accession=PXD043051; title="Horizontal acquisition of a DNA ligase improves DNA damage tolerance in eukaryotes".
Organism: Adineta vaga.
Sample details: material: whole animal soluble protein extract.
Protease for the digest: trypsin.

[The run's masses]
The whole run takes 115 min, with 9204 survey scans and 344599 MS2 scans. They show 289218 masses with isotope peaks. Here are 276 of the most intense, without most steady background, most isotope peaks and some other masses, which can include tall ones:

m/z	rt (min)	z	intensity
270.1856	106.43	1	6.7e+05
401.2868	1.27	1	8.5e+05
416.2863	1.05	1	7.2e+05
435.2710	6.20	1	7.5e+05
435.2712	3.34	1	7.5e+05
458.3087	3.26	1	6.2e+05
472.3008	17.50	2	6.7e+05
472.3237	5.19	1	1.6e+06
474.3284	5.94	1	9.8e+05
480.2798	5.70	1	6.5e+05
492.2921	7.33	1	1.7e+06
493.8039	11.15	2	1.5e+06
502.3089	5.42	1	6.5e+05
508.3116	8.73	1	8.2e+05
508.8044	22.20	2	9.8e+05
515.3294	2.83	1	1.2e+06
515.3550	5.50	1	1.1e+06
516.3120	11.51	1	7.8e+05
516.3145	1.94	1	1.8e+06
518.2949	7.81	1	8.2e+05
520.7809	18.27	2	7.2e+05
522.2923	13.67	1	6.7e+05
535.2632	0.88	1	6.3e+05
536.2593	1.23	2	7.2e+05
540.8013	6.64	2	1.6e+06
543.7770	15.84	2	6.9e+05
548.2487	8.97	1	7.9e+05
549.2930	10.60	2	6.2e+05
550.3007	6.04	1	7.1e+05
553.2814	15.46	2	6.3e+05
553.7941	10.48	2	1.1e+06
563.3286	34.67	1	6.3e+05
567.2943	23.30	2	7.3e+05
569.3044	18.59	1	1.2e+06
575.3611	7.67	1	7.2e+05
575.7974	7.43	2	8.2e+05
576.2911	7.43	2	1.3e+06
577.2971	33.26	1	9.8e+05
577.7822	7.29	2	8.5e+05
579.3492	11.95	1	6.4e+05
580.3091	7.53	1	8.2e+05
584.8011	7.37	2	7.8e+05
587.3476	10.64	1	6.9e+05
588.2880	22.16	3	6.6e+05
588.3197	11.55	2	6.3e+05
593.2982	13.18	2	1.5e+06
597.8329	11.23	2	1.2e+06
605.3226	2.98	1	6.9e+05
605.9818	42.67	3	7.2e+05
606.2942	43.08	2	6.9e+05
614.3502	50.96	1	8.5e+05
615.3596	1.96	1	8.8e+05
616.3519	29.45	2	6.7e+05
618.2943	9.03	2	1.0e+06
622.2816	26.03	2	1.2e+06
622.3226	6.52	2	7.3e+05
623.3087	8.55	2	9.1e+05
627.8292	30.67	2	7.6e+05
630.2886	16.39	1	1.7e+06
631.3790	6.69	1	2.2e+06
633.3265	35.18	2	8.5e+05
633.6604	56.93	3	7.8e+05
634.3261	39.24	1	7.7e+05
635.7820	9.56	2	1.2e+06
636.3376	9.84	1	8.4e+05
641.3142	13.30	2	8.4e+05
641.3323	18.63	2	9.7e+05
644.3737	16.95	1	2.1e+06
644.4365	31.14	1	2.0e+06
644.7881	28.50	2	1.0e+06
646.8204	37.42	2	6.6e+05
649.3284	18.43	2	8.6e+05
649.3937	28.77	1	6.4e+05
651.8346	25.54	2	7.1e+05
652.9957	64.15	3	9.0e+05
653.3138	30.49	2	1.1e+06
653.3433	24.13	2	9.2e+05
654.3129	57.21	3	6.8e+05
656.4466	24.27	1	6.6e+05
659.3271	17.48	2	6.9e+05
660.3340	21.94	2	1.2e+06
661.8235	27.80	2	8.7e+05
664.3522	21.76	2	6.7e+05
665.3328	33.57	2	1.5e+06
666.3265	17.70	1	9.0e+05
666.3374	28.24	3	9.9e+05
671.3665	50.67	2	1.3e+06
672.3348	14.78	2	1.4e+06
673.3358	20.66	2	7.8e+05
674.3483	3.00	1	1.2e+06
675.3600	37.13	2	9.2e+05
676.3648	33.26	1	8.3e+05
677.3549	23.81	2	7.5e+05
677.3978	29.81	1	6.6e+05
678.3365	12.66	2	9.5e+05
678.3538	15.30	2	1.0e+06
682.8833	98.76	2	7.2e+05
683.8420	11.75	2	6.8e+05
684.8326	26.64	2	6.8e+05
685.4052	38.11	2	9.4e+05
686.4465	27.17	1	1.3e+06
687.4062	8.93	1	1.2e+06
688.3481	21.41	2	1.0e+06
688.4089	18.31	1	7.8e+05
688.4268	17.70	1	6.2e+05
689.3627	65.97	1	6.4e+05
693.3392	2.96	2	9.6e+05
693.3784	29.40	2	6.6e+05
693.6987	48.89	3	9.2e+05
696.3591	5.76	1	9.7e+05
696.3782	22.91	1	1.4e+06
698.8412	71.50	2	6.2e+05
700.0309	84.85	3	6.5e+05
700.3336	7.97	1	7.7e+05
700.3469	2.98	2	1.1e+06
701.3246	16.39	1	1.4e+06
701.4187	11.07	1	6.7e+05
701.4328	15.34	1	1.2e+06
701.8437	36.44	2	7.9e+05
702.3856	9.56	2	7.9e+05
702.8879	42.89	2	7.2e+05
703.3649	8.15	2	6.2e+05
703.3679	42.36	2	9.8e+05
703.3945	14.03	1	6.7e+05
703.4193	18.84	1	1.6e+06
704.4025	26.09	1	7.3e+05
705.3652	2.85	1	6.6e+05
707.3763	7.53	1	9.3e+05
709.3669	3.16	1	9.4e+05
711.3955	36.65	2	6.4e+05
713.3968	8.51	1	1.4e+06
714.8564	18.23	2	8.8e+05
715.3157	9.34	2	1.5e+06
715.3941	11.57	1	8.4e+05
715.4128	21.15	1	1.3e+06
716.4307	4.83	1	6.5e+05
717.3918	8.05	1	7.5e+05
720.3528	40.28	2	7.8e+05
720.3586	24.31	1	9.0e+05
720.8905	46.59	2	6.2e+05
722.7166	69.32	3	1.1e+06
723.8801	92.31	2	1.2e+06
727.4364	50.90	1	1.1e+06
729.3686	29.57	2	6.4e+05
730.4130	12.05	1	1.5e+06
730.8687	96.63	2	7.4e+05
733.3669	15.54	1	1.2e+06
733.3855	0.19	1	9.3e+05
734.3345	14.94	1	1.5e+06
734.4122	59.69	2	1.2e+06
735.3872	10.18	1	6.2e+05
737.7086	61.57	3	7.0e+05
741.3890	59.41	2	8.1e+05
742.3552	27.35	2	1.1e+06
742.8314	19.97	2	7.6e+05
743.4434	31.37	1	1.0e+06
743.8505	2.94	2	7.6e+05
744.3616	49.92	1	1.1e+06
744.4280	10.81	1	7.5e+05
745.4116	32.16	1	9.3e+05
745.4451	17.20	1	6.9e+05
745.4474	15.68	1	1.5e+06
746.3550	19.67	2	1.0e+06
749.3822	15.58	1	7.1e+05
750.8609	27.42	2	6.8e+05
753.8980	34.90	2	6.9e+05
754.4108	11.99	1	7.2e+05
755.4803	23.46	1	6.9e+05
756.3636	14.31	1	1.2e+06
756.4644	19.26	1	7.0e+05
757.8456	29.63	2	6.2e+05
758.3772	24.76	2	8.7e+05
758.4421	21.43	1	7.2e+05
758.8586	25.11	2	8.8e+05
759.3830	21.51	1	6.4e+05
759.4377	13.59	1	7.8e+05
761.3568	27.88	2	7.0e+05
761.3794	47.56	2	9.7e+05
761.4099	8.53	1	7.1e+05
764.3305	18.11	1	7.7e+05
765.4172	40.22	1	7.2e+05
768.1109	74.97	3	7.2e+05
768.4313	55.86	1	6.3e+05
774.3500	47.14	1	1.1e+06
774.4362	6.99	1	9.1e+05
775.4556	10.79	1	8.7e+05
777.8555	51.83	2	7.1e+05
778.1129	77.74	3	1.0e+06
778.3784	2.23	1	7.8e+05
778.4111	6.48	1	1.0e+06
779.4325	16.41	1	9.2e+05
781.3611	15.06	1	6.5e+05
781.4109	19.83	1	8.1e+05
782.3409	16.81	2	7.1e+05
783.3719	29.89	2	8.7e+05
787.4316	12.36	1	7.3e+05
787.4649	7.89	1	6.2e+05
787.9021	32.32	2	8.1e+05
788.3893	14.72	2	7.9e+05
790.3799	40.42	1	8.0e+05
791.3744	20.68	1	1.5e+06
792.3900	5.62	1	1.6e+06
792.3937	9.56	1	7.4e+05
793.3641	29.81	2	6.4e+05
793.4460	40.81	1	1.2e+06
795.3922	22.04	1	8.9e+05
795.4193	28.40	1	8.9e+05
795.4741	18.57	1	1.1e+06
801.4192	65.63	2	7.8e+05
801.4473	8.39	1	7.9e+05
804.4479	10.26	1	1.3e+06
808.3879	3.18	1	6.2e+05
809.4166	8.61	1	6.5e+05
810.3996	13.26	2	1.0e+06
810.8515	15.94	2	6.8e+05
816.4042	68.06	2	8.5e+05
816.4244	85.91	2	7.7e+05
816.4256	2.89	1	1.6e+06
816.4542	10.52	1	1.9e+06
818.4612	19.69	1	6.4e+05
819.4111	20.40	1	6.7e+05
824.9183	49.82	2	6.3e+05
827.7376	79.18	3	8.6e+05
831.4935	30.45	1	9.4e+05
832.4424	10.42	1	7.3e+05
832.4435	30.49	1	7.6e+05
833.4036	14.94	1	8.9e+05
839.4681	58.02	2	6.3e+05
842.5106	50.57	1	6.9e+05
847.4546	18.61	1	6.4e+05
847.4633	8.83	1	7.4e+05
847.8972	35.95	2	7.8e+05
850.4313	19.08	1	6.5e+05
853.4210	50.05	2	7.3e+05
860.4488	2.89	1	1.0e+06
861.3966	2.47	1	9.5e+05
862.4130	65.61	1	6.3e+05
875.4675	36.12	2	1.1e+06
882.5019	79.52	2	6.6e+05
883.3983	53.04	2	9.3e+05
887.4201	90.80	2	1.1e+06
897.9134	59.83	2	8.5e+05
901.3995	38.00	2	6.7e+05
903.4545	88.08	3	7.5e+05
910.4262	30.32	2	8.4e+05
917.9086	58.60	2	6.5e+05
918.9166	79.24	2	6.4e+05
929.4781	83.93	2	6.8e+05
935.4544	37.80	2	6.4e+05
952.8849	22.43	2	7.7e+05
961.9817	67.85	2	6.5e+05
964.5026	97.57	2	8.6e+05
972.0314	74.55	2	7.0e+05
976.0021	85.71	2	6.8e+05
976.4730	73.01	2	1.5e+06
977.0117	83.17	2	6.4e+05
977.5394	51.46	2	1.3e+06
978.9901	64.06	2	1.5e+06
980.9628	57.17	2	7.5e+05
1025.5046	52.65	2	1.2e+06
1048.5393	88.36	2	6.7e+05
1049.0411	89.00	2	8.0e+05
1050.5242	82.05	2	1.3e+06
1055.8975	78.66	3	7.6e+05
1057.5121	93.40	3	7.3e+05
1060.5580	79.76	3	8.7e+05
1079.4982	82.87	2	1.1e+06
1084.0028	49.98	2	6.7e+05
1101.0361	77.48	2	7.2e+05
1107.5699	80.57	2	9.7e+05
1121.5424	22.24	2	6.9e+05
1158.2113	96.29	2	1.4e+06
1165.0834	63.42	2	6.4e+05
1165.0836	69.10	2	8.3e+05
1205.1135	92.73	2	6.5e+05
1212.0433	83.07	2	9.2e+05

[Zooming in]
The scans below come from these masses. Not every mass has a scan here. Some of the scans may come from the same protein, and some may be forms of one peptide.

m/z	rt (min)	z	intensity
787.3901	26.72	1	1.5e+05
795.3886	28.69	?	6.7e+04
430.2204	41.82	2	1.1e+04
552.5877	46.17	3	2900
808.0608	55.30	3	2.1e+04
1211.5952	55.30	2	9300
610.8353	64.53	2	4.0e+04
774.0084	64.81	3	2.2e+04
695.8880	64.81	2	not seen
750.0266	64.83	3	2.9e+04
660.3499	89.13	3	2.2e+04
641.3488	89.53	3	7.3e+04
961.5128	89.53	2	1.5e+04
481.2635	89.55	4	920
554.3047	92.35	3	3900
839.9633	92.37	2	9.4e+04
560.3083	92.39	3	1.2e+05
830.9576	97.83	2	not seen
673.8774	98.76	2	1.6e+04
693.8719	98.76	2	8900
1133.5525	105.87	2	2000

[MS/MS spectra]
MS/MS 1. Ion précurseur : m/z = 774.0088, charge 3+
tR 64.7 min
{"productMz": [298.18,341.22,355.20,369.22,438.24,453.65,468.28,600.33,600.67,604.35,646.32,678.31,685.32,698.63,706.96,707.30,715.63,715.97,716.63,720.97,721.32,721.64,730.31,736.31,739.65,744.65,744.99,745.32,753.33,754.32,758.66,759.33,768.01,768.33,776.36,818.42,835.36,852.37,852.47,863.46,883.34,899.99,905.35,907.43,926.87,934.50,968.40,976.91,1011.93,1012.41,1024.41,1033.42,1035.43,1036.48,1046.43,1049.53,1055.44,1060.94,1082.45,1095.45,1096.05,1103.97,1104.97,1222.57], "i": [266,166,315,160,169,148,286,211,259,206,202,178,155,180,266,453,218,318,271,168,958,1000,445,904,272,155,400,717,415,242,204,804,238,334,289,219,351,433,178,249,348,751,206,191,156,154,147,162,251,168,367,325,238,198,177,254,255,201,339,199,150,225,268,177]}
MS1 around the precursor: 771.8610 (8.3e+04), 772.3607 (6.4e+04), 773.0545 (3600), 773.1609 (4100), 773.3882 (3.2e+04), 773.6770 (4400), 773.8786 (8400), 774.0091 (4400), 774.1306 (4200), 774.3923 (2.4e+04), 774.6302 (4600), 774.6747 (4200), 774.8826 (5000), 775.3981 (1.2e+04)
Assignment: unassigned

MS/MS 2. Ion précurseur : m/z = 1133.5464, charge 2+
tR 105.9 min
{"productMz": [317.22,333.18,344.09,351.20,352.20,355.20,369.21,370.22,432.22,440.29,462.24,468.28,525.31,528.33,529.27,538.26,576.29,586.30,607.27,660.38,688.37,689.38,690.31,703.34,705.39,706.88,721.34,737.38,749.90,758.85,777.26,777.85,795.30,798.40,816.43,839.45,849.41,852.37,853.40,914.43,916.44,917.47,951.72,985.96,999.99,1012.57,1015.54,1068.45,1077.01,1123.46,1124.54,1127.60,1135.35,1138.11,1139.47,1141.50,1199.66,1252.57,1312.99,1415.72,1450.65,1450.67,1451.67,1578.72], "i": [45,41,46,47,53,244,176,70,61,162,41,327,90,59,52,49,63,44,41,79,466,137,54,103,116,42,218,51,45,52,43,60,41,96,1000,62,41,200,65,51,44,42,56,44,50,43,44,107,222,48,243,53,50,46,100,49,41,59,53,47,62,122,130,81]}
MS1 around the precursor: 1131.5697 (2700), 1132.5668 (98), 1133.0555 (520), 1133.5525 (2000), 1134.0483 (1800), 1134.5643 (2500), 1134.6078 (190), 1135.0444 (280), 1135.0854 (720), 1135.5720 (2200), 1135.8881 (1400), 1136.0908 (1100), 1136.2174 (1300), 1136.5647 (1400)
Assignment: IPSAVGYQPTLATDMGTMQER
Confidence: 99%
Ions assigned:
b4-H2O 351.20
PSAV internal 355.20
b4 369.21
y3 432.22
a5 440.29
b5 468.28
b6 525.31
a7 660.38
b7 688.37
y6 721.34
b8 816.43
y7 852.37
y9 1068.45
y20++ 1077.01
precursor-H2O++ 1124.54
b11 1127.60
y10 1139.47
y11 1252.57
y13 1450.67
y13 isotope 1451.67
y14 1578.72

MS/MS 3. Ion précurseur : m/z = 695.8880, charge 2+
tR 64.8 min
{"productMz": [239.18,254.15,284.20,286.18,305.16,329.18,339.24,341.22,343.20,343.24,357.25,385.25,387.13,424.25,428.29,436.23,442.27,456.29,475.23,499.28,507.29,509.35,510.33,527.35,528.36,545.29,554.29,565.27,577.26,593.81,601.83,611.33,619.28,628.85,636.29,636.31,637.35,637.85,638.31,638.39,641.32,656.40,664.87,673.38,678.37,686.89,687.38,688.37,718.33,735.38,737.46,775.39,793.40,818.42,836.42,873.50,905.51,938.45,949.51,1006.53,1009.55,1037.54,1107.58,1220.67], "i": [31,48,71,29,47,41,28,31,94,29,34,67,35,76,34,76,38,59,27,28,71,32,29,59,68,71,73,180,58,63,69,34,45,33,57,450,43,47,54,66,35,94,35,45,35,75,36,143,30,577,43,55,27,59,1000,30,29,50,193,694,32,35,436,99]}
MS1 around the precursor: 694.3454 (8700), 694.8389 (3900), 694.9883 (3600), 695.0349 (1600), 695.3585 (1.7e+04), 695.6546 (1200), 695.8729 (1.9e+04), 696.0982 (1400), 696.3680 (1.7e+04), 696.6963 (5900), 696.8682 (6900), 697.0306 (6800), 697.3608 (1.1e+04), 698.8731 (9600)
Assignment: VALTGLTVAENFR
Confidence: 99%
Ions assigned:
b3 284.20
ALT internal 286.18
y2-NH3 305.16
ALTG internal 343.20
a4 357.25
b4 385.25
b5-H2O 424.25
y3 436.23
b5 442.27
y10-H2O++ 545.29
y10++ 554.29
y4 565.27
y11-H2O++ 601.83
y5-NH3 619.28
y5 636.31
y12-H2O++ 637.35
y12-NH3++ 637.85
b7-H2O 638.39
b7 656.40
precursor-H2O++ 686.89
precursor-NH3++ 687.38
y6 735.38
b8-H2O 737.46
y7-H2O 818.42
y7 836.42
y8 949.51
y9 1006.53
y10 1107.58
y11 1220.67

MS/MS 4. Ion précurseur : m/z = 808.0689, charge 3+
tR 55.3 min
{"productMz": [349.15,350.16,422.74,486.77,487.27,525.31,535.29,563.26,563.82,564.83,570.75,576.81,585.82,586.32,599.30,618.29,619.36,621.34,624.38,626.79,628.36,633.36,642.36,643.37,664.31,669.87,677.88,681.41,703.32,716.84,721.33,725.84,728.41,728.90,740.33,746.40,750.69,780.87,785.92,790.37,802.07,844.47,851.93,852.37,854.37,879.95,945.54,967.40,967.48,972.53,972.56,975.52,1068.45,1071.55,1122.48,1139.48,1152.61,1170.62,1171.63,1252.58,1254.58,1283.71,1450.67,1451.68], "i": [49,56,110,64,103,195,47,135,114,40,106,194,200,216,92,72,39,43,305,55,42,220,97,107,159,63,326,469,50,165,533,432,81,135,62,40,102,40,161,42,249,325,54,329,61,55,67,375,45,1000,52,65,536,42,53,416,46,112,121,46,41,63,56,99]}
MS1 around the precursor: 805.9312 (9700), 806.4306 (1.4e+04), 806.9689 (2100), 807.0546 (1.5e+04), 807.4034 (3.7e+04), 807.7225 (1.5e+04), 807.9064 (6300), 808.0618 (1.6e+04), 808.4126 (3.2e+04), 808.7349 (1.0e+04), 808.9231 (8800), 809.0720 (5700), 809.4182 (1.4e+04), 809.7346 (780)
Relative to scan 2, this peptide measures about 156.11 Da heavier. Recurring here: that scan's y6, y7, y9, y10, y11 and y13. Shifted by that mass: scan 2's b4 to 525.31 (b5 here), b5 to 624.38 (b6 here), b6 to 681.41 (b7 here), b7 to 844.47 (b8 here), b8 to 972.53 (b9 here).
Assignment: RIPSAVGYQPTLATDMGTMQER
Confidence: 99%
Ions assigned:
GYQ internal 349.15
b8++ 422.74
b9++ 486.77
b5 525.31
b10++ 535.29
y4 563.26
b11-H2O++ 576.81
b11++ 585.82
b11++ isotope 586.32
PTLATD internal 599.30
b6 624.38
y11++ 626.79
b12-H2O++ 633.36
b12++ 642.36
y5 664.31
b13++ 677.88
b7 681.41
y6-H2O 703.32
y13-H2O++ 716.84
y6 721.33
y13++ 725.84
b14++ 728.41
b14++ isotope 728.90
y14-H2O++ 780.87
b15++ 785.92
precursor-H2O+++ 802.07
b8 844.47
y7 852.37
b17++ 879.95
y8 967.40
b9 972.53
y9 1068.45
y10 1139.48
b11-H2O 1152.61
b11 1170.62
b11 isotope 1171.63
y11 1252.58
b12 1283.71
y13 1450.67
y13 isotope 1451.68

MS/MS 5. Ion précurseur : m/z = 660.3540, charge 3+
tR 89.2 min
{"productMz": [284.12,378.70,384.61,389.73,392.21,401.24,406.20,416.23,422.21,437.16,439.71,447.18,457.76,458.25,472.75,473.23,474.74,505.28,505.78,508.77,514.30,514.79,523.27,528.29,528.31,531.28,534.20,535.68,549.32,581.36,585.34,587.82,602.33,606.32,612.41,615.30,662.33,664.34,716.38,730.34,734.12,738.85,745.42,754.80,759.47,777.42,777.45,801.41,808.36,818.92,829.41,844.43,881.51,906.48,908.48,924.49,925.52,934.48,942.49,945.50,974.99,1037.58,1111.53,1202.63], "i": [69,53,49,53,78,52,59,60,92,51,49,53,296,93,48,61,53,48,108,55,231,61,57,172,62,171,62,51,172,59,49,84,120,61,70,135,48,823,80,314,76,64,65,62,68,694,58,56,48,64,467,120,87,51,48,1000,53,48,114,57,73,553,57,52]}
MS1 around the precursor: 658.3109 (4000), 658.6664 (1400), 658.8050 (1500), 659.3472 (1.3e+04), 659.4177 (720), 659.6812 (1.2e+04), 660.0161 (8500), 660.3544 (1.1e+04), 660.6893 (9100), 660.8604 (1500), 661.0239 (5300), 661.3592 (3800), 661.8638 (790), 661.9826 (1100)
Assignment: DK(cam)EGKDVLLFIDNIFR
Confidence: 45%
Alternative assignments: DKEGK(cam)DVLLFIDNIFR (prob. 20%)
Same sequence; the site is what is uncertain.
Ions assigned, assuming the first:
b2-NH3 284.12
b7-H2O++ 406.20
b9++ 528.29
y4 549.32
b5 615.30
y5 664.34
b6 730.34
y6 777.42
a7 801.41
b7 829.41
y7-H2O 906.48
y7 924.49
b8 942.49
y8 1037.58
b10 1202.63

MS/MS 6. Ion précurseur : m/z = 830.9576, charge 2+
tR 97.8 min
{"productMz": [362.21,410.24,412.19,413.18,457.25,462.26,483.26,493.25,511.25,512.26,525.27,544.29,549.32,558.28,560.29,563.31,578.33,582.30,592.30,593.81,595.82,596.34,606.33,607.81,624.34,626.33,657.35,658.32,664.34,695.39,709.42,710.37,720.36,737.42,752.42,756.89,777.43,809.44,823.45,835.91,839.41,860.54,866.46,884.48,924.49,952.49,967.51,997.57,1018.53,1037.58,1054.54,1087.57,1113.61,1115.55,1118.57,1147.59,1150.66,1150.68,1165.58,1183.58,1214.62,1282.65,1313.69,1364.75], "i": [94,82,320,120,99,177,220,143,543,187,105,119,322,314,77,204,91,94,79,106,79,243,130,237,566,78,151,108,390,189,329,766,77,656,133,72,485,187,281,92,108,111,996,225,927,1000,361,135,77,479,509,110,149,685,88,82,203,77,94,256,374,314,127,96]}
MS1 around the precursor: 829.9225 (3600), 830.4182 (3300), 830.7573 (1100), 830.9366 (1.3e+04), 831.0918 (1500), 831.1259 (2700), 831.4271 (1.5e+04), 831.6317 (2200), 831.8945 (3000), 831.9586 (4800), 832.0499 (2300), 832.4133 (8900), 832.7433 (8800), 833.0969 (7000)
Assignment: (pyro)-EGKDVLLFIDNIFR
Confidence: 50%
Ions assigned:
b4 412.19
a5 483.26
b5-H2O 493.25
b5 511.25
y4 549.32
a6 596.34
b6-H2O 606.33
b6 624.34
y5 664.34
a7 709.42
b7 737.42
y6 777.43
b8 884.48
y7 924.49
b9 997.57
y8 1037.58
y9 1150.66
y11 1364.75

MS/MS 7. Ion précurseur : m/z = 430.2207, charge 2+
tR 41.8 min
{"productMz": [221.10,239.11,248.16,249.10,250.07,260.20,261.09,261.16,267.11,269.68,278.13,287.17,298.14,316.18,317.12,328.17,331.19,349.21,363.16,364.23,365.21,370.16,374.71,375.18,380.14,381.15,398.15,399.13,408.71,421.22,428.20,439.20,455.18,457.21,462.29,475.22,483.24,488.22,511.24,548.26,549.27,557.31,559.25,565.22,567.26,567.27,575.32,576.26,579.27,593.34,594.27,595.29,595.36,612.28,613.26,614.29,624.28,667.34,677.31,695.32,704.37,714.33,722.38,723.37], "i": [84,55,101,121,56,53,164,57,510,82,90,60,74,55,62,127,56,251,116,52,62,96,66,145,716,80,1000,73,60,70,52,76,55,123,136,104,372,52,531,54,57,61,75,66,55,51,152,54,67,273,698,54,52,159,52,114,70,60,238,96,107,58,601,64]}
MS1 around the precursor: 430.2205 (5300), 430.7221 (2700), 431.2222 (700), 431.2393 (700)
Assignment: HEMITTK
Confidence: 98%
Ions assigned:
y2 248.16
b2-H2O 249.10
b2 267.11
y3 349.21
a3 370.16
b3-H2O 380.14
b3 398.15
precursor-H2O++ 421.22
y4 462.29
a4 483.24
b4 511.24
y5-H2O 575.32
y5 593.34
b5-H2O 594.27
b5 612.28
b6-H2O 695.32
y6-H2O 704.37
y6 722.38

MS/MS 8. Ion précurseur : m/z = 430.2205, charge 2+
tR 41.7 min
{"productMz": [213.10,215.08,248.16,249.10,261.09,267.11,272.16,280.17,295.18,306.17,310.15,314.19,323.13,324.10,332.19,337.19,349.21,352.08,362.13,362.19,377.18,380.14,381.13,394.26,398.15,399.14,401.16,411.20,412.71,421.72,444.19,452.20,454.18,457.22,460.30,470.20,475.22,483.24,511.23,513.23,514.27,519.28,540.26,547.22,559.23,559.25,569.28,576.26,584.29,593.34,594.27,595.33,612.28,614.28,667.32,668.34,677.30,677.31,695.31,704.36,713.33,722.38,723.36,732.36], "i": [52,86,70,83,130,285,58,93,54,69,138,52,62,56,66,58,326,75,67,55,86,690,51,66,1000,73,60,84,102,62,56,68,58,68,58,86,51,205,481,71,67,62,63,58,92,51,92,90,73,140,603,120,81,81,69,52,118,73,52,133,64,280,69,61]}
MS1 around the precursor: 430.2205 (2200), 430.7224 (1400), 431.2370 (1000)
Same precursor as scan 7 and at about the same time. The peaks in common include that scan's b2, b3, b4, b5, y2, y3, y5 and y6.
Assignment: HEMITTK
Confidence: 98%
Ions assigned:
y2 248.16
b2-H2O 249.10
EM internal 261.09
b2 267.11
y3 349.21
b3-H2O 380.14
b3 398.15
EMIT internal 475.22
a4 483.24
b4 511.23
a5 584.29
y5 593.34
b5-H2O 594.27
b5 612.28
b6-H2O 695.31
y6-H2O 704.36
b6 713.33
y6 722.38

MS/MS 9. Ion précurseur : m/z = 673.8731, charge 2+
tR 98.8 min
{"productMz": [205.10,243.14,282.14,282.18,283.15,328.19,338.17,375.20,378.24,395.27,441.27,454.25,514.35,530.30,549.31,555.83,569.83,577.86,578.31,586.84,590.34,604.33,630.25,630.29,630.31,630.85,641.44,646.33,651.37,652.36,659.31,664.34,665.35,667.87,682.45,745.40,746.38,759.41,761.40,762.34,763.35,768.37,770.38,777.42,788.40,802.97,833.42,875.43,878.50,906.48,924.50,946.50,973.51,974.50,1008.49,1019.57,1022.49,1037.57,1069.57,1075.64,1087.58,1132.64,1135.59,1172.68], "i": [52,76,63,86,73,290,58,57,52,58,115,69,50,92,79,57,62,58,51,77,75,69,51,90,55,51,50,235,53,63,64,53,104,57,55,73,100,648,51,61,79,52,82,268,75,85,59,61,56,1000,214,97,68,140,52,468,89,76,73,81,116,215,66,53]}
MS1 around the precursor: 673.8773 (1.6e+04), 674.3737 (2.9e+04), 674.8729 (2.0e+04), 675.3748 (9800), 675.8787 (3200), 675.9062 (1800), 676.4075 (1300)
Assignment: unassigned

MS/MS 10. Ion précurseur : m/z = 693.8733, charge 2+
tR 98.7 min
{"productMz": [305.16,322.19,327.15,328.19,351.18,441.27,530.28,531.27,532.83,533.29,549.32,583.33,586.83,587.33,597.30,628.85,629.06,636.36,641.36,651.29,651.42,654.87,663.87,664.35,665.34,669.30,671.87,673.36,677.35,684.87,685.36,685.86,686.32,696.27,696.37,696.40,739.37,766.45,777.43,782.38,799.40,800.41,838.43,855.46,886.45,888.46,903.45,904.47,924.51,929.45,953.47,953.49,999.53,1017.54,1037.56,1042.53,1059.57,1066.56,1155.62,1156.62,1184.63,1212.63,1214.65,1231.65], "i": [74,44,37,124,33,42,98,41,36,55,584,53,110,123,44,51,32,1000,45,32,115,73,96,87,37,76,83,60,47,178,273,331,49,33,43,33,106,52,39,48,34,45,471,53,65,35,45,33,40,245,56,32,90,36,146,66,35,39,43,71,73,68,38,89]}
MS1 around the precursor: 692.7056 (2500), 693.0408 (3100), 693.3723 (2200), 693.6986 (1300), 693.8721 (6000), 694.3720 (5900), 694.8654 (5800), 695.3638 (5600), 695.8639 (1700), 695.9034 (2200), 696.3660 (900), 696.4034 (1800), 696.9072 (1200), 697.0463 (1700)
Assignment: DVLLFIDNIFR with a sodium ion in place of a proton (+21.982 Da) (unlocalised)
Confidence: 90%
Ions assigned:
y2-NH3 305.16
y2 322.19
b3 328.19
b4 441.27
y8++ 530.28
y4 549.32
y9++ 586.83
y9++ isotope 587.33
y10++ 636.36
y5-NH3 669.30
precursor-H2O++ 684.87
precursor-NH3++ 685.36
precursor-NH3++ isotope 685.86
y5 686.32
y6-NH3 782.38
b7 838.43
y7-NH3 929.45
y8-NH3 1042.53
y8 1059.57
y9-NH3 1155.62
a10 1184.63
b10 1212.63

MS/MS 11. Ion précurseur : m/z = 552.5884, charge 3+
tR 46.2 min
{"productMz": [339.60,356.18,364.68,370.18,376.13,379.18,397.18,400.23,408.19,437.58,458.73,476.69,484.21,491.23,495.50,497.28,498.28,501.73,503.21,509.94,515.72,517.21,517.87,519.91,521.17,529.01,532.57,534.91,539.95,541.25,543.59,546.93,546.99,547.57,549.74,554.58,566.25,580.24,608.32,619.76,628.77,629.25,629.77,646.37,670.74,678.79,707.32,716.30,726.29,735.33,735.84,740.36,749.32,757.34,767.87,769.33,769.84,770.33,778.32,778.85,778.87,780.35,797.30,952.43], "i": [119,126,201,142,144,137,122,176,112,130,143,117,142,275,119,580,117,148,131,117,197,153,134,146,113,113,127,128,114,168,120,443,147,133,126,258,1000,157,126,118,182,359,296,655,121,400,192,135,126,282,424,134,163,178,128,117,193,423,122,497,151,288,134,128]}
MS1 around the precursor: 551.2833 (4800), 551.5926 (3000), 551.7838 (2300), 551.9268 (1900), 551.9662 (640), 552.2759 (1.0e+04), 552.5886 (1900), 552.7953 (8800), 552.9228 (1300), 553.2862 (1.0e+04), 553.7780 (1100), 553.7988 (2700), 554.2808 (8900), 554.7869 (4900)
Assignment: VSLVYGQMNEPPGAR with a calcium ion in place of two protons (+37.947 Da); the site is not settled
Confidence: 90%
Ions assigned:
y4 400.23
y5 497.28
y11++ 629.25
y12++ 678.79
y13++ 735.33
y13++ isotope 735.84
y14-H2O++ 769.84
y14-NH3++ 770.33
y7 778.32
y14++ 778.85

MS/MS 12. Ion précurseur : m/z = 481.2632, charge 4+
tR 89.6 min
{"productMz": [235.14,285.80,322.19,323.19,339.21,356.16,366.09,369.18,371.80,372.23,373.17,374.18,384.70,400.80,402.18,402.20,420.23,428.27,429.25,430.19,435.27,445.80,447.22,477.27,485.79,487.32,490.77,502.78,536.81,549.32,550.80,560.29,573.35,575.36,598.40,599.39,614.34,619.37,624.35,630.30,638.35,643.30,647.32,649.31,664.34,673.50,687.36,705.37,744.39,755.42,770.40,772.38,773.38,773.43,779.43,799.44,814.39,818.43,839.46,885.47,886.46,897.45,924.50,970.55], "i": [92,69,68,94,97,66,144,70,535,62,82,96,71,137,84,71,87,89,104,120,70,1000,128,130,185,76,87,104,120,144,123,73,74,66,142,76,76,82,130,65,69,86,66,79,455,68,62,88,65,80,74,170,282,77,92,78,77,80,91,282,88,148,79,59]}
Assignment: DKEGKDVLLFIDNIFR
Confidence: 99%
Ions assigned:
y2 322.19
b3 373.17
a4 402.20
b11+++ 420.23
b4 430.19
y3 435.27
b9-H2O++ 490.77
y4 549.32
y5-NH3 647.32
y5 664.34
b12++ 687.36
b13++ 744.39
b7 772.38
b8 885.47
y7 924.50

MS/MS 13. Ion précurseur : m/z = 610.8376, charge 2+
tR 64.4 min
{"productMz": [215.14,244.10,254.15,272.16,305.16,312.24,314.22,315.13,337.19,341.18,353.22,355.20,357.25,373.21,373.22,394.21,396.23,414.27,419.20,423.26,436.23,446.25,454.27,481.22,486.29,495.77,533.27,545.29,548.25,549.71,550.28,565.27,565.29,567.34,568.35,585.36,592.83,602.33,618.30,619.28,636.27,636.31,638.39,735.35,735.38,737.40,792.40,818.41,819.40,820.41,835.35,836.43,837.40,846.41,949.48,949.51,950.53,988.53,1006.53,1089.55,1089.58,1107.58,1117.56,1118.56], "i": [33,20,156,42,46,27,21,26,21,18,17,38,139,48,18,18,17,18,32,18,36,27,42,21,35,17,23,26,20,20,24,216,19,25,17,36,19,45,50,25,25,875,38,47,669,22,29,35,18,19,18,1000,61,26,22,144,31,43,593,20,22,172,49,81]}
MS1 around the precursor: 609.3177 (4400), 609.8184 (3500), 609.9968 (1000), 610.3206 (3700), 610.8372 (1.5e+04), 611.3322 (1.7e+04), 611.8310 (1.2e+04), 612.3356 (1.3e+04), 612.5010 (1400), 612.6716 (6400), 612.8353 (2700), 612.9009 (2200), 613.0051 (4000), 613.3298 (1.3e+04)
Compared with scan 3, the neutral mass is about 170.10 Da lighter. The peaks in common include that scan's y3, y4, y5, y6, y7, y8, y9 and y10. Moved by the same mass: scan 3's b4 to 215.14 (b2 here), b5 to 272.16 (b3 here), b7 to 486.29 (b5 here).
Assignment: LTGLTVAENFR
Confidence: 99%
Ions assigned:
b2 215.14
b3-H2O 254.15
b3 272.16
y2-NH3 305.16
AEN internal 315.13
TGLT internal 373.21
y3-NH3 419.20
y3 436.23
b5 486.29
y10-H2O++ 545.29
y4-NH3 548.25
y4 565.27
b6 585.36
precursor-NH3++ 602.33
y5-H2O 618.30
y5-NH3 619.28
y5 636.31
b7-H2O 638.39
y6 735.38
y7-H2O 818.41
y7-NH3 819.40
y7 836.43
y8 949.51
y9-H2O 988.53
y9 1006.53
y10-H2O 1089.58
y10 1107.58

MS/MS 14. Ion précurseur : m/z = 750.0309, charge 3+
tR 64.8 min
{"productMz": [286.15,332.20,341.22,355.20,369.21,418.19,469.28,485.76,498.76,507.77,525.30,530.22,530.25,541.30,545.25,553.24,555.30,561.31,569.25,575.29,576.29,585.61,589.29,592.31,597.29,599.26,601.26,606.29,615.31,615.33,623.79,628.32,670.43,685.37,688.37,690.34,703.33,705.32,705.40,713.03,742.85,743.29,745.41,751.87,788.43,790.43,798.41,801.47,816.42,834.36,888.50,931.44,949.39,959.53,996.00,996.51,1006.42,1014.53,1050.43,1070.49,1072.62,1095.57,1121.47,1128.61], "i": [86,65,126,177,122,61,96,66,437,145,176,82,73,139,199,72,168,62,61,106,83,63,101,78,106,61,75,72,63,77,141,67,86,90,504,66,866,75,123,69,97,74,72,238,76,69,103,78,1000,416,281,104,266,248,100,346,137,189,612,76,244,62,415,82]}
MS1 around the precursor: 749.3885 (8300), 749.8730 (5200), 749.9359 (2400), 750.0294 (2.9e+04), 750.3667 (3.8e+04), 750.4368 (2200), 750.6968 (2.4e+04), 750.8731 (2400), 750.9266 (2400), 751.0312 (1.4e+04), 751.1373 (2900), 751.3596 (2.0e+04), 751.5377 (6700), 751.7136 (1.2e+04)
Against scan 2, this peptide measures about 18.01 Da lighter. The peaks in common include scan 2's b4, b6, b7 and b8. Moved by the same mass: scan 2's y6 to 703.33, y7 to 834.36, y9 to 1050.43, y10 to 1121.47.
Assignment: IPSAVGYQPTLATDMGTMQE(-h2o)R
Confidence: 85%
Ions assigned:
y2 286.15
PSAV internal 355.20
b4 369.21
b6 525.30
y4 545.25
b7 688.37
y6 703.33
a8 788.43
b8-H2O 798.41
b8 816.42
y7 834.36
y17-H2O++ 931.44
y8 949.39
b10-H2O 996.51
b10 1014.53
y9 1050.43
y10 1121.47

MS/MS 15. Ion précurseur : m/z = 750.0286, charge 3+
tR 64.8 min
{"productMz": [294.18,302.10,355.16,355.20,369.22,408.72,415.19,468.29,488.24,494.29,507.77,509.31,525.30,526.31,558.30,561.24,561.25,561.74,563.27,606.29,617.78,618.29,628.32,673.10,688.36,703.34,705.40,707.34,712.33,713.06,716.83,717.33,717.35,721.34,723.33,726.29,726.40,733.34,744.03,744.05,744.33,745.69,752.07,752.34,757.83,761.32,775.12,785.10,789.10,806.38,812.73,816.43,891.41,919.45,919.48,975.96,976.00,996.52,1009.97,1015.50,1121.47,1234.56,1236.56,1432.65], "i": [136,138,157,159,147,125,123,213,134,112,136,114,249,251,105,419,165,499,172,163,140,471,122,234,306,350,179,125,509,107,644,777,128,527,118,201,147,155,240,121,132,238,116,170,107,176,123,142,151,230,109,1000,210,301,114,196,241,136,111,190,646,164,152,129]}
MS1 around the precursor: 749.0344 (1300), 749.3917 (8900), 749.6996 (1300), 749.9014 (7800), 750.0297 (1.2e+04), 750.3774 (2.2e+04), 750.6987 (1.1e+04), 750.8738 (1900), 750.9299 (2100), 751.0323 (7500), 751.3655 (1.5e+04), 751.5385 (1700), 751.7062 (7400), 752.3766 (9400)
The same precursor as scan 14 and at about the same time. A modification may sit on another residue here, which would move the fragments between the two sites. Shared peaks include scan 14's b4, b6, b7, b8 and y10.
Assignment: IPSAVGYQPTLAT(-h2o)DMGTMQER
Confidence: 55%
Alternative assignments: IPSAVGYQPTLATD(-h2o)MGTMQER (prob. 30%)
Same sequence; the site is what is uncertain.
Ions assigned, assuming the first:
PSAV internal 355.20
b4 369.22
y3-NH3 415.19
b5 468.29
b6 525.30
y10++ 561.24
y4 563.27
y11++ 617.78
b7 688.36
y20+++ 712.33
y13++ 716.83
y13++ isotope 717.33
y6 721.34
precursor-H2O+++ 744.03
b8 816.43
y18++ 975.96
b10-H2O 996.52
y10 1121.47
y11 1234.56
y13 1432.65

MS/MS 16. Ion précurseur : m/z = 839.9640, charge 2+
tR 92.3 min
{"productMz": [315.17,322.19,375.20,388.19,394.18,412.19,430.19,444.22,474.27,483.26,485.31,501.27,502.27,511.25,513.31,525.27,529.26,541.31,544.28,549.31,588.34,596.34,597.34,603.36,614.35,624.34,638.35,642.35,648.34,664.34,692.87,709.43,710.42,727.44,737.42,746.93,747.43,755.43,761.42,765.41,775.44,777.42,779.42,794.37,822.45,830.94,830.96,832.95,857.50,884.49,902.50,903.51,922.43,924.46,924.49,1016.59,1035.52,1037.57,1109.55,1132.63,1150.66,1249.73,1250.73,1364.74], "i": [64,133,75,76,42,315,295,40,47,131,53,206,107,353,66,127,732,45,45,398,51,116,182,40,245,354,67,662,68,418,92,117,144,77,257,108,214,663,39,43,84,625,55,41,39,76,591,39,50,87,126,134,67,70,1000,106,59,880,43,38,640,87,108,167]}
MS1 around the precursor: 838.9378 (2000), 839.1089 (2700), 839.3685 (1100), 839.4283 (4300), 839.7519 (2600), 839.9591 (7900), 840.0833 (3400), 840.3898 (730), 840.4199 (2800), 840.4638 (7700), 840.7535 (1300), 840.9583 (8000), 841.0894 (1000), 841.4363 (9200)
Relative to scan 12, this peptide measures about 243.11 Da lighter. The peaks in common include that scan's y2, y4, y5 and y7. Moved by the same mass: that scan's b7 to 529.26 (b5 here), b8 to 642.35 (b6 here).
Assignment: EGKDVLLFIDNIFR
Confidence: 99%
Ions assigned:
b3 315.17
y2 322.19
b4-H2O 412.19
b4 430.19
a5 501.27
b5-H2O 511.25
b5 529.26
y4 549.31
a6 614.35
b6-H2O 624.34
b6 642.35
y5 664.34
a7 727.44
b7-H2O 737.42
y12++ 746.93
b7 755.43
y13++ 775.44
y6 777.42
precursor-H2O++ 830.96
b8-H2O 884.49
b8 902.50
b8 isotope 903.51
y7 924.49
y8 1037.57
y9 1150.66
y10 1249.73
y10 isotope 1250.73
y11 1364.74

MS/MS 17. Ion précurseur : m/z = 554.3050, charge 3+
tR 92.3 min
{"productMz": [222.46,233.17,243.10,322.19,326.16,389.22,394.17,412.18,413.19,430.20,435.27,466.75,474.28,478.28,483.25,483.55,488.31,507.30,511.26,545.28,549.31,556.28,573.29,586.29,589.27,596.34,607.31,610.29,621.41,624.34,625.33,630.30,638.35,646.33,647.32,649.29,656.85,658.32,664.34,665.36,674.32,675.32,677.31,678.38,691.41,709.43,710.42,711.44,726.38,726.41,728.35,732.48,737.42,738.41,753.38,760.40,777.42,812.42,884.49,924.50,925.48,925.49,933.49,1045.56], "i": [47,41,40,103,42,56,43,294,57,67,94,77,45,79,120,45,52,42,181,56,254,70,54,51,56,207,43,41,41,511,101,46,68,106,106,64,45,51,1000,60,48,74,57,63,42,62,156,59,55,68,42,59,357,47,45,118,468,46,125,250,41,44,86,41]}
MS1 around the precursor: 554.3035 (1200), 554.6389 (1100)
Against scan 16, the neutral mass is about 18.02 Da lighter. Recurring here: that scan's y2, y4, y5, y6 and y7. Moved by the same mass: that scan's b4 to 412.18, b6 to 624.34, b7 to 737.42, b8 to 884.49.
Assignment: (pyro)-EGKDVLLFIDNIFR
Confidence: 65%
Ions assigned:
y2 322.19
y6++ 389.22
b4-H2O 394.17
b4 412.18
y3 435.27
a5 483.25
b5 511.26
y4 549.31
a6 596.34
b6-NH3 607.31
b6 624.34
y5-H2O 646.33
y5-NH3 647.32
y5 664.34
b7 737.42
y12-NH3++ 738.41
y6-NH3 760.40
y6 777.42
b8 884.49
y7 924.50

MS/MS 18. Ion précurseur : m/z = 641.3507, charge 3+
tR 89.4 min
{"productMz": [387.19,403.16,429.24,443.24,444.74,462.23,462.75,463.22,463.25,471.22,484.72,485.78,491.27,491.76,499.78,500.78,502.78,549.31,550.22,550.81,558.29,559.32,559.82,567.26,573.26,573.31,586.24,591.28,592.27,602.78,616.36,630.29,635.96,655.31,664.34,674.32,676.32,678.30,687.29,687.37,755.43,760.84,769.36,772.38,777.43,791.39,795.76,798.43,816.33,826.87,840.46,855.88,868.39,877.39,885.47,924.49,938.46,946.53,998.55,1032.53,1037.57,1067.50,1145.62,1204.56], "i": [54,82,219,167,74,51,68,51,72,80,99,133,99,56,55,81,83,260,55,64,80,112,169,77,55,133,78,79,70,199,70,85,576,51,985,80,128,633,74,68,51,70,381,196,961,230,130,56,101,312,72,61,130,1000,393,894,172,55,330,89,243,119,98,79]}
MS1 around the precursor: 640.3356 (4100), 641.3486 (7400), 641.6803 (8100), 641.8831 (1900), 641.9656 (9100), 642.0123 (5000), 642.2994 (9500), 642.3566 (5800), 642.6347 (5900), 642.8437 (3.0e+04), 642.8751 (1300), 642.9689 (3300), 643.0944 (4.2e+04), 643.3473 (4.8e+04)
Same neutral mass as scan 12, in a different charge state and at about the same time. The peaks in common include that scan's b7, b8, b12++, y4, y5 and y7.
Assignment: DKEGKDVLLFIDNIFR
Confidence: 90%
Ions assigned:
b8++ 443.24
y7++ 462.75
y7++ isotope 463.25
b9++ 499.78
y4 549.31
b5 558.29
b10++ 573.31
y10-H2O++ 616.36
b6-H2O 655.31
y5 664.34
b12++ 687.37
b7 772.38
y6 777.43
b8 885.47
y7 924.49
b9 998.55
y8 1037.57
b10 1145.62

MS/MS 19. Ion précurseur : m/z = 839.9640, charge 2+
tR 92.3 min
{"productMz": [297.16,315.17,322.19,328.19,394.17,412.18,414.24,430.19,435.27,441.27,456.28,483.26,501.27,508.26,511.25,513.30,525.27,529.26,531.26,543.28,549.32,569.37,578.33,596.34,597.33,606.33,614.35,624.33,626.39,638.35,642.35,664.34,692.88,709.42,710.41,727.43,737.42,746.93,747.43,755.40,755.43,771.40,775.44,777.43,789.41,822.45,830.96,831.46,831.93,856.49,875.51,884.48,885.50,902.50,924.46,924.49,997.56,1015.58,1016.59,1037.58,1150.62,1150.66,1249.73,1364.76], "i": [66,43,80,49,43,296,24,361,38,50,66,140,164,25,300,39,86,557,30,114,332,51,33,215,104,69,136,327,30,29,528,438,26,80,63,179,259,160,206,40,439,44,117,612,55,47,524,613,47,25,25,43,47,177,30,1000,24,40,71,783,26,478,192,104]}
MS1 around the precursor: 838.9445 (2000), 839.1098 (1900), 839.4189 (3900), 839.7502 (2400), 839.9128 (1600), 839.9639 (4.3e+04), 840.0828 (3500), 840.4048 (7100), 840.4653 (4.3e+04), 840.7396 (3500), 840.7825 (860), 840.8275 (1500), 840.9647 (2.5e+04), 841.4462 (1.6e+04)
The same precursor as scan 16 and at about the same time. The peaks in common include scan 16's y6, y7, y8, y9, y10, y11, y12++ and y13++.
Assignment: EGKDVLLFIDNIFR
Confidence: 99%
Ions assigned:
b3-H2O 297.16
b3 315.17
y2 322.19
DVL internal 328.19
b4-H2O 412.18
b4 430.19
y3 435.27
DVLL internal 441.27
KDVL internal 456.28
a5 501.27
b5-H2O 511.25
b5 529.26
y4 549.32
a6 614.35
b6-H2O 624.33
b6 642.35
y5 664.34
a7 727.43
b7-H2O 737.42
y12++ 746.93
y12++ isotope 747.43
b7 755.43
y13++ 775.44
y6 777.43
precursor-H2O++ 830.96
precursor-H2O++ isotope 831.46
b8-H2O 884.48
b8 902.50
y7 924.49
b9 1015.58
y8 1037.58
y9 1150.66
y10 1249.73
y11 1364.76

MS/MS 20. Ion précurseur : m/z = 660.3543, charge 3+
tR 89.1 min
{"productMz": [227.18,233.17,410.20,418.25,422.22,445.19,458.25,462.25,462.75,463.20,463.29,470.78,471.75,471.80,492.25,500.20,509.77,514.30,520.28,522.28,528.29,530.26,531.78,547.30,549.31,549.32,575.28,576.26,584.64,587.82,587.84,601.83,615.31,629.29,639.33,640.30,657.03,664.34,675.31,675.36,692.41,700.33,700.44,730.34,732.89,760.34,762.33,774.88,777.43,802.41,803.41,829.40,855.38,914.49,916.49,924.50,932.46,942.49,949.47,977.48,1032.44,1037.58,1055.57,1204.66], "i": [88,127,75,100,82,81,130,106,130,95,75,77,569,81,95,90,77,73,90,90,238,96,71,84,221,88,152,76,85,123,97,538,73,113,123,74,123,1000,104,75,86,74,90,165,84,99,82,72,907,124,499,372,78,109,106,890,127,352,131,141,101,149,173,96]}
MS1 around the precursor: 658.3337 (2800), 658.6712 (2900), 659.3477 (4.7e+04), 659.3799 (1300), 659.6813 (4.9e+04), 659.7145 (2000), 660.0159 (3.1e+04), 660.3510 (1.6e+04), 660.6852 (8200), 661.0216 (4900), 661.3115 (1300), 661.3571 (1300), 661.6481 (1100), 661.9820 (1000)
Assignment: DK(cam)EGKDVLLFIDNIFR
Confidence: 35%
Alternative assignments: DKEGK(cam)DVLLFIDNIFR (prob. 30%)
Same sequence; the site is what is uncertain.
Ions assigned, assuming the first:
LL internal 227.18
y3-NH3 418.25
y7++ 462.75
b8++ 471.75
b9++ 528.29
y4 549.31
b10++ 601.83
b5 615.31
y5 664.34
b6 730.34
y6 777.43
b7 829.40
a8 914.49
y7 924.50
b8 942.49
y8 1037.58
b9 1055.57

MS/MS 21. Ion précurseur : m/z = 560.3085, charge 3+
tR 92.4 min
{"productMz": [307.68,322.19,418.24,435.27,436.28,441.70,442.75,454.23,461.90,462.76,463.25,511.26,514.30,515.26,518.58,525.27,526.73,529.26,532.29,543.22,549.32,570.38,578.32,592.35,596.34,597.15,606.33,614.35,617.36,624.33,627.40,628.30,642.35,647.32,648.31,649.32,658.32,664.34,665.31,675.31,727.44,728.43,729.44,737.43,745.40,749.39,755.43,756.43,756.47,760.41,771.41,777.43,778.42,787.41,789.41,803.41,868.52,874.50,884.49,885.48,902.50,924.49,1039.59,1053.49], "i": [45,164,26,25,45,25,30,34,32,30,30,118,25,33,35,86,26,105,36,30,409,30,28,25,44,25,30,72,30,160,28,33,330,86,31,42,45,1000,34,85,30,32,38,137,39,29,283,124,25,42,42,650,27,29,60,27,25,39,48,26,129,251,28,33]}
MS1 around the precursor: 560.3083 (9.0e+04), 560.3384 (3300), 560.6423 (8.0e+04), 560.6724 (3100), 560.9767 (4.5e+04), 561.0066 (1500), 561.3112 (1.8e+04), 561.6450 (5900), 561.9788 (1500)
The same neutral mass as scan 16, at another charge and at about the same time. Recurring here: that scan's b6, b7, b8, y2, y4, y5, y6 and y7.
Assignment: EGKDVLLFIDNIFR
Confidence: 99%
Ions assigned:
y2 322.19
y3-NH3 418.24
y3 435.27
b8-H2O++ 442.75
y7-NH3++ 454.23
y7++ 462.76
b5-H2O 511.26
b5 529.26
y4-NH3 532.29
y4 549.32
a6 614.35
b6-H2O 624.33
b6 642.35
y5-NH3 647.32
y5 664.34
a7 727.44
b7-H2O 737.43
b7 755.43
y6-NH3 760.41
y6 777.43
b8-H2O 884.49
b8-NH3 885.48
b8 902.50
y7 924.49

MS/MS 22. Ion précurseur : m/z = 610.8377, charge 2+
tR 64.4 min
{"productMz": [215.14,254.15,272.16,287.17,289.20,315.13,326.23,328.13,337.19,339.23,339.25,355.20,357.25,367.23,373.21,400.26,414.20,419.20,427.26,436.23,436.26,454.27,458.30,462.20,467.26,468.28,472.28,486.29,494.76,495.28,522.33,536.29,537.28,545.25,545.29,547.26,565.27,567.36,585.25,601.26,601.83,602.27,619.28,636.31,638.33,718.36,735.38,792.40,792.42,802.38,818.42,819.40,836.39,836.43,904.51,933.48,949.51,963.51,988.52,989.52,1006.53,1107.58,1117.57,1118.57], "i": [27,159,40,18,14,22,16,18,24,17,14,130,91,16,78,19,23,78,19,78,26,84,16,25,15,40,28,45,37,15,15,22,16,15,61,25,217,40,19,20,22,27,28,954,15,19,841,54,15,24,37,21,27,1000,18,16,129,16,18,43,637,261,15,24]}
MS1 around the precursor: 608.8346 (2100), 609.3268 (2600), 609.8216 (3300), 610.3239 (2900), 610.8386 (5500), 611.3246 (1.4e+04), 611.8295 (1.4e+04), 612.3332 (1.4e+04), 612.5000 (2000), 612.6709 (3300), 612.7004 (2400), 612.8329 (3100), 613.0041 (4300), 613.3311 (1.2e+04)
The same precursor as scan 13 and at about the same time. Shared peaks include scan 13's y3, y4, y5, y6, y7, y8, y9 and y10.
Assignment: LTGLTVAENFR
Confidence: 99%
Ions assigned:
b2 215.14
b3-H2O 254.15
b3 272.16
AEN internal 315.13
b4-H2O 367.23
TGLT internal 373.21
VAEN internal 414.20
y3-NH3 419.20
y3 436.23
a5 458.30
AENF internal 462.20
b5-H2O 468.28
b5 486.29
y9-H2O++ 494.76
y10-H2O++ 545.29
y4-H2O 547.26
y4 565.27
b6-H2O 567.36
precursor-H2O++ 601.83
y5-NH3 619.28
y5 636.31
y6 735.38
y7-H2O 818.42
y7-NH3 819.40
y7 836.43
y8 949.51
y9-H2O 988.52
y9 1006.53
y10 1107.58

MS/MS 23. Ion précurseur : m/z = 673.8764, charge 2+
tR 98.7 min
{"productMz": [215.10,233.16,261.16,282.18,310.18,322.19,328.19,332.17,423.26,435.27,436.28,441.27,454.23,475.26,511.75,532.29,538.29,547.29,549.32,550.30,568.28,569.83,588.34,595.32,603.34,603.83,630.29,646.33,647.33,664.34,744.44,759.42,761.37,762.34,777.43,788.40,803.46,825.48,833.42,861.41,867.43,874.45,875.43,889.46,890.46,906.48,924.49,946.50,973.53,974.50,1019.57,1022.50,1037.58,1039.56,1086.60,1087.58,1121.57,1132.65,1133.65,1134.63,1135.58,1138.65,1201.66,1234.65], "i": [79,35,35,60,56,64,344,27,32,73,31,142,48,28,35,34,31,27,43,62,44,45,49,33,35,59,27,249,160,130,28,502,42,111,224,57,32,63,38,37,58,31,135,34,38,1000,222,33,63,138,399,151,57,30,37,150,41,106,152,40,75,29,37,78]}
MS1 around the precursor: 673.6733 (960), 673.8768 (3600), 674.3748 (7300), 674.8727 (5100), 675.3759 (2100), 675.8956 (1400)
Compared with scan 10, this peptide measures about 39.99 Da lighter. Recurring here: that scan's b3, b4, y2 and y4. Moved by the same mass: that scan's y5 to 646.33, y8 to 1019.57.
Assignment: DVLLFID(-h2o)NIFR
Confidence: 80%
Ions assigned:
b2 215.10
LF-CO internal 233.16
LF internal 261.16
b3-H2O 310.18
y2 322.19
b3 328.19
b4-H2O 423.26
y3 435.27
b4 441.27
y4-NH3 532.29
y4 549.32
b5 588.34
y5 646.33
y6 759.42
y7-NH3 889.46
y7-NH3 isotope 890.46
y7 906.48
y8 1019.57
y9 1132.65

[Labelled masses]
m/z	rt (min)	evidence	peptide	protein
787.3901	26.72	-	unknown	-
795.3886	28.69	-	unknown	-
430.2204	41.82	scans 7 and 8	HEMITTK	ATP synthase subunit beta (A0A818NDU0)
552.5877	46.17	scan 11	VSLVYGQMNEPPGAR plus a calcium ion in place of two protons (+37.947 Da), site not determined	ATP synthase subunit beta (A0A818NDU0)
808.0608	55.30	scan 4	RIPSAVGYQPTLATDMGTMQER	ATP synthase subunit beta (A0A818NDU0)
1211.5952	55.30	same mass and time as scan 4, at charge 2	RIPSAVGYQPTLATDMGTMQER	ATP synthase subunit beta (A0A818NDU0)
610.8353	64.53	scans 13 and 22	LTGLTVAENFR	ATP synthase subunit beta (A0A818NDU0)
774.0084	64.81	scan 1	unknown	-
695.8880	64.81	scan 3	VALTGLTVAENFR	ATP synthase subunit beta (A0A818NDU0)
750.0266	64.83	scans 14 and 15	IPSAVGYQPTLATDMGTMQE(-h2o)R	ATP synthase subunit beta (A0A818NDU0)
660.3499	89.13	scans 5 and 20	DK(cam)EGKDVLLFIDNIFR (only a guess)	ATP synthase subunit beta (A0A818NDU0), if the peptide is right
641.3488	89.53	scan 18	DKEGKDVLLFIDNIFR	ATP synthase subunit beta (A0A818NDU0)
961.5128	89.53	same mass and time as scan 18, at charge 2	DKEGKDVLLFIDNIFR	ATP synthase subunit beta (A0A818NDU0)
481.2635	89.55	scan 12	DKEGKDVLLFIDNIFR	ATP synthase subunit beta (A0A818NDU0)
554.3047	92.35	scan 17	(pyro)-EGKDVLLFIDNIFR (uncertain)	ATP synthase subunit beta (A0A818NDU0), if the peptide is right
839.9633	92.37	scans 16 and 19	EGKDVLLFIDNIFR	ATP synthase subunit beta (A0A818NDU0)
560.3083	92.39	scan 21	EGKDVLLFIDNIFR	ATP synthase subunit beta (A0A818NDU0)
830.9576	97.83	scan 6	(pyro)-EGKDVLLFIDNIFR (uncertain)	ATP synthase subunit beta (A0A818NDU0), if the peptide is right
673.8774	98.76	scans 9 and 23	DVLLFID(-h2o)NIFR (uncertain)	ATP synthase subunit beta (A0A818NDU0), if the peptide is right
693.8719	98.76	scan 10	DVLLFIDNIFR and a sodium ion in place of a proton (+21.982 Da), position not fixed by the fragments	ATP synthase subunit beta (A0A818NDU0)
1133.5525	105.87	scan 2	IPSAVGYQPTLATDMGTMQER	ATP synthase subunit beta (A0A818NDU0)

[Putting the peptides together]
- Scans 2, 3, 4, 7, 8, 10, 11, 12, 13, 14, 15, 16, 18, 19, 21 and 22: 9 peptides of ATP synthase subunit beta (JYZ213_LOCUS24259, A0A818NDU0, Adineta steineri). These scans cover residues 287-293, 304-318, 321-349 and 363-384 of its 566 residues. Scans 5, 6, 17, 20 and 23 may belong here too.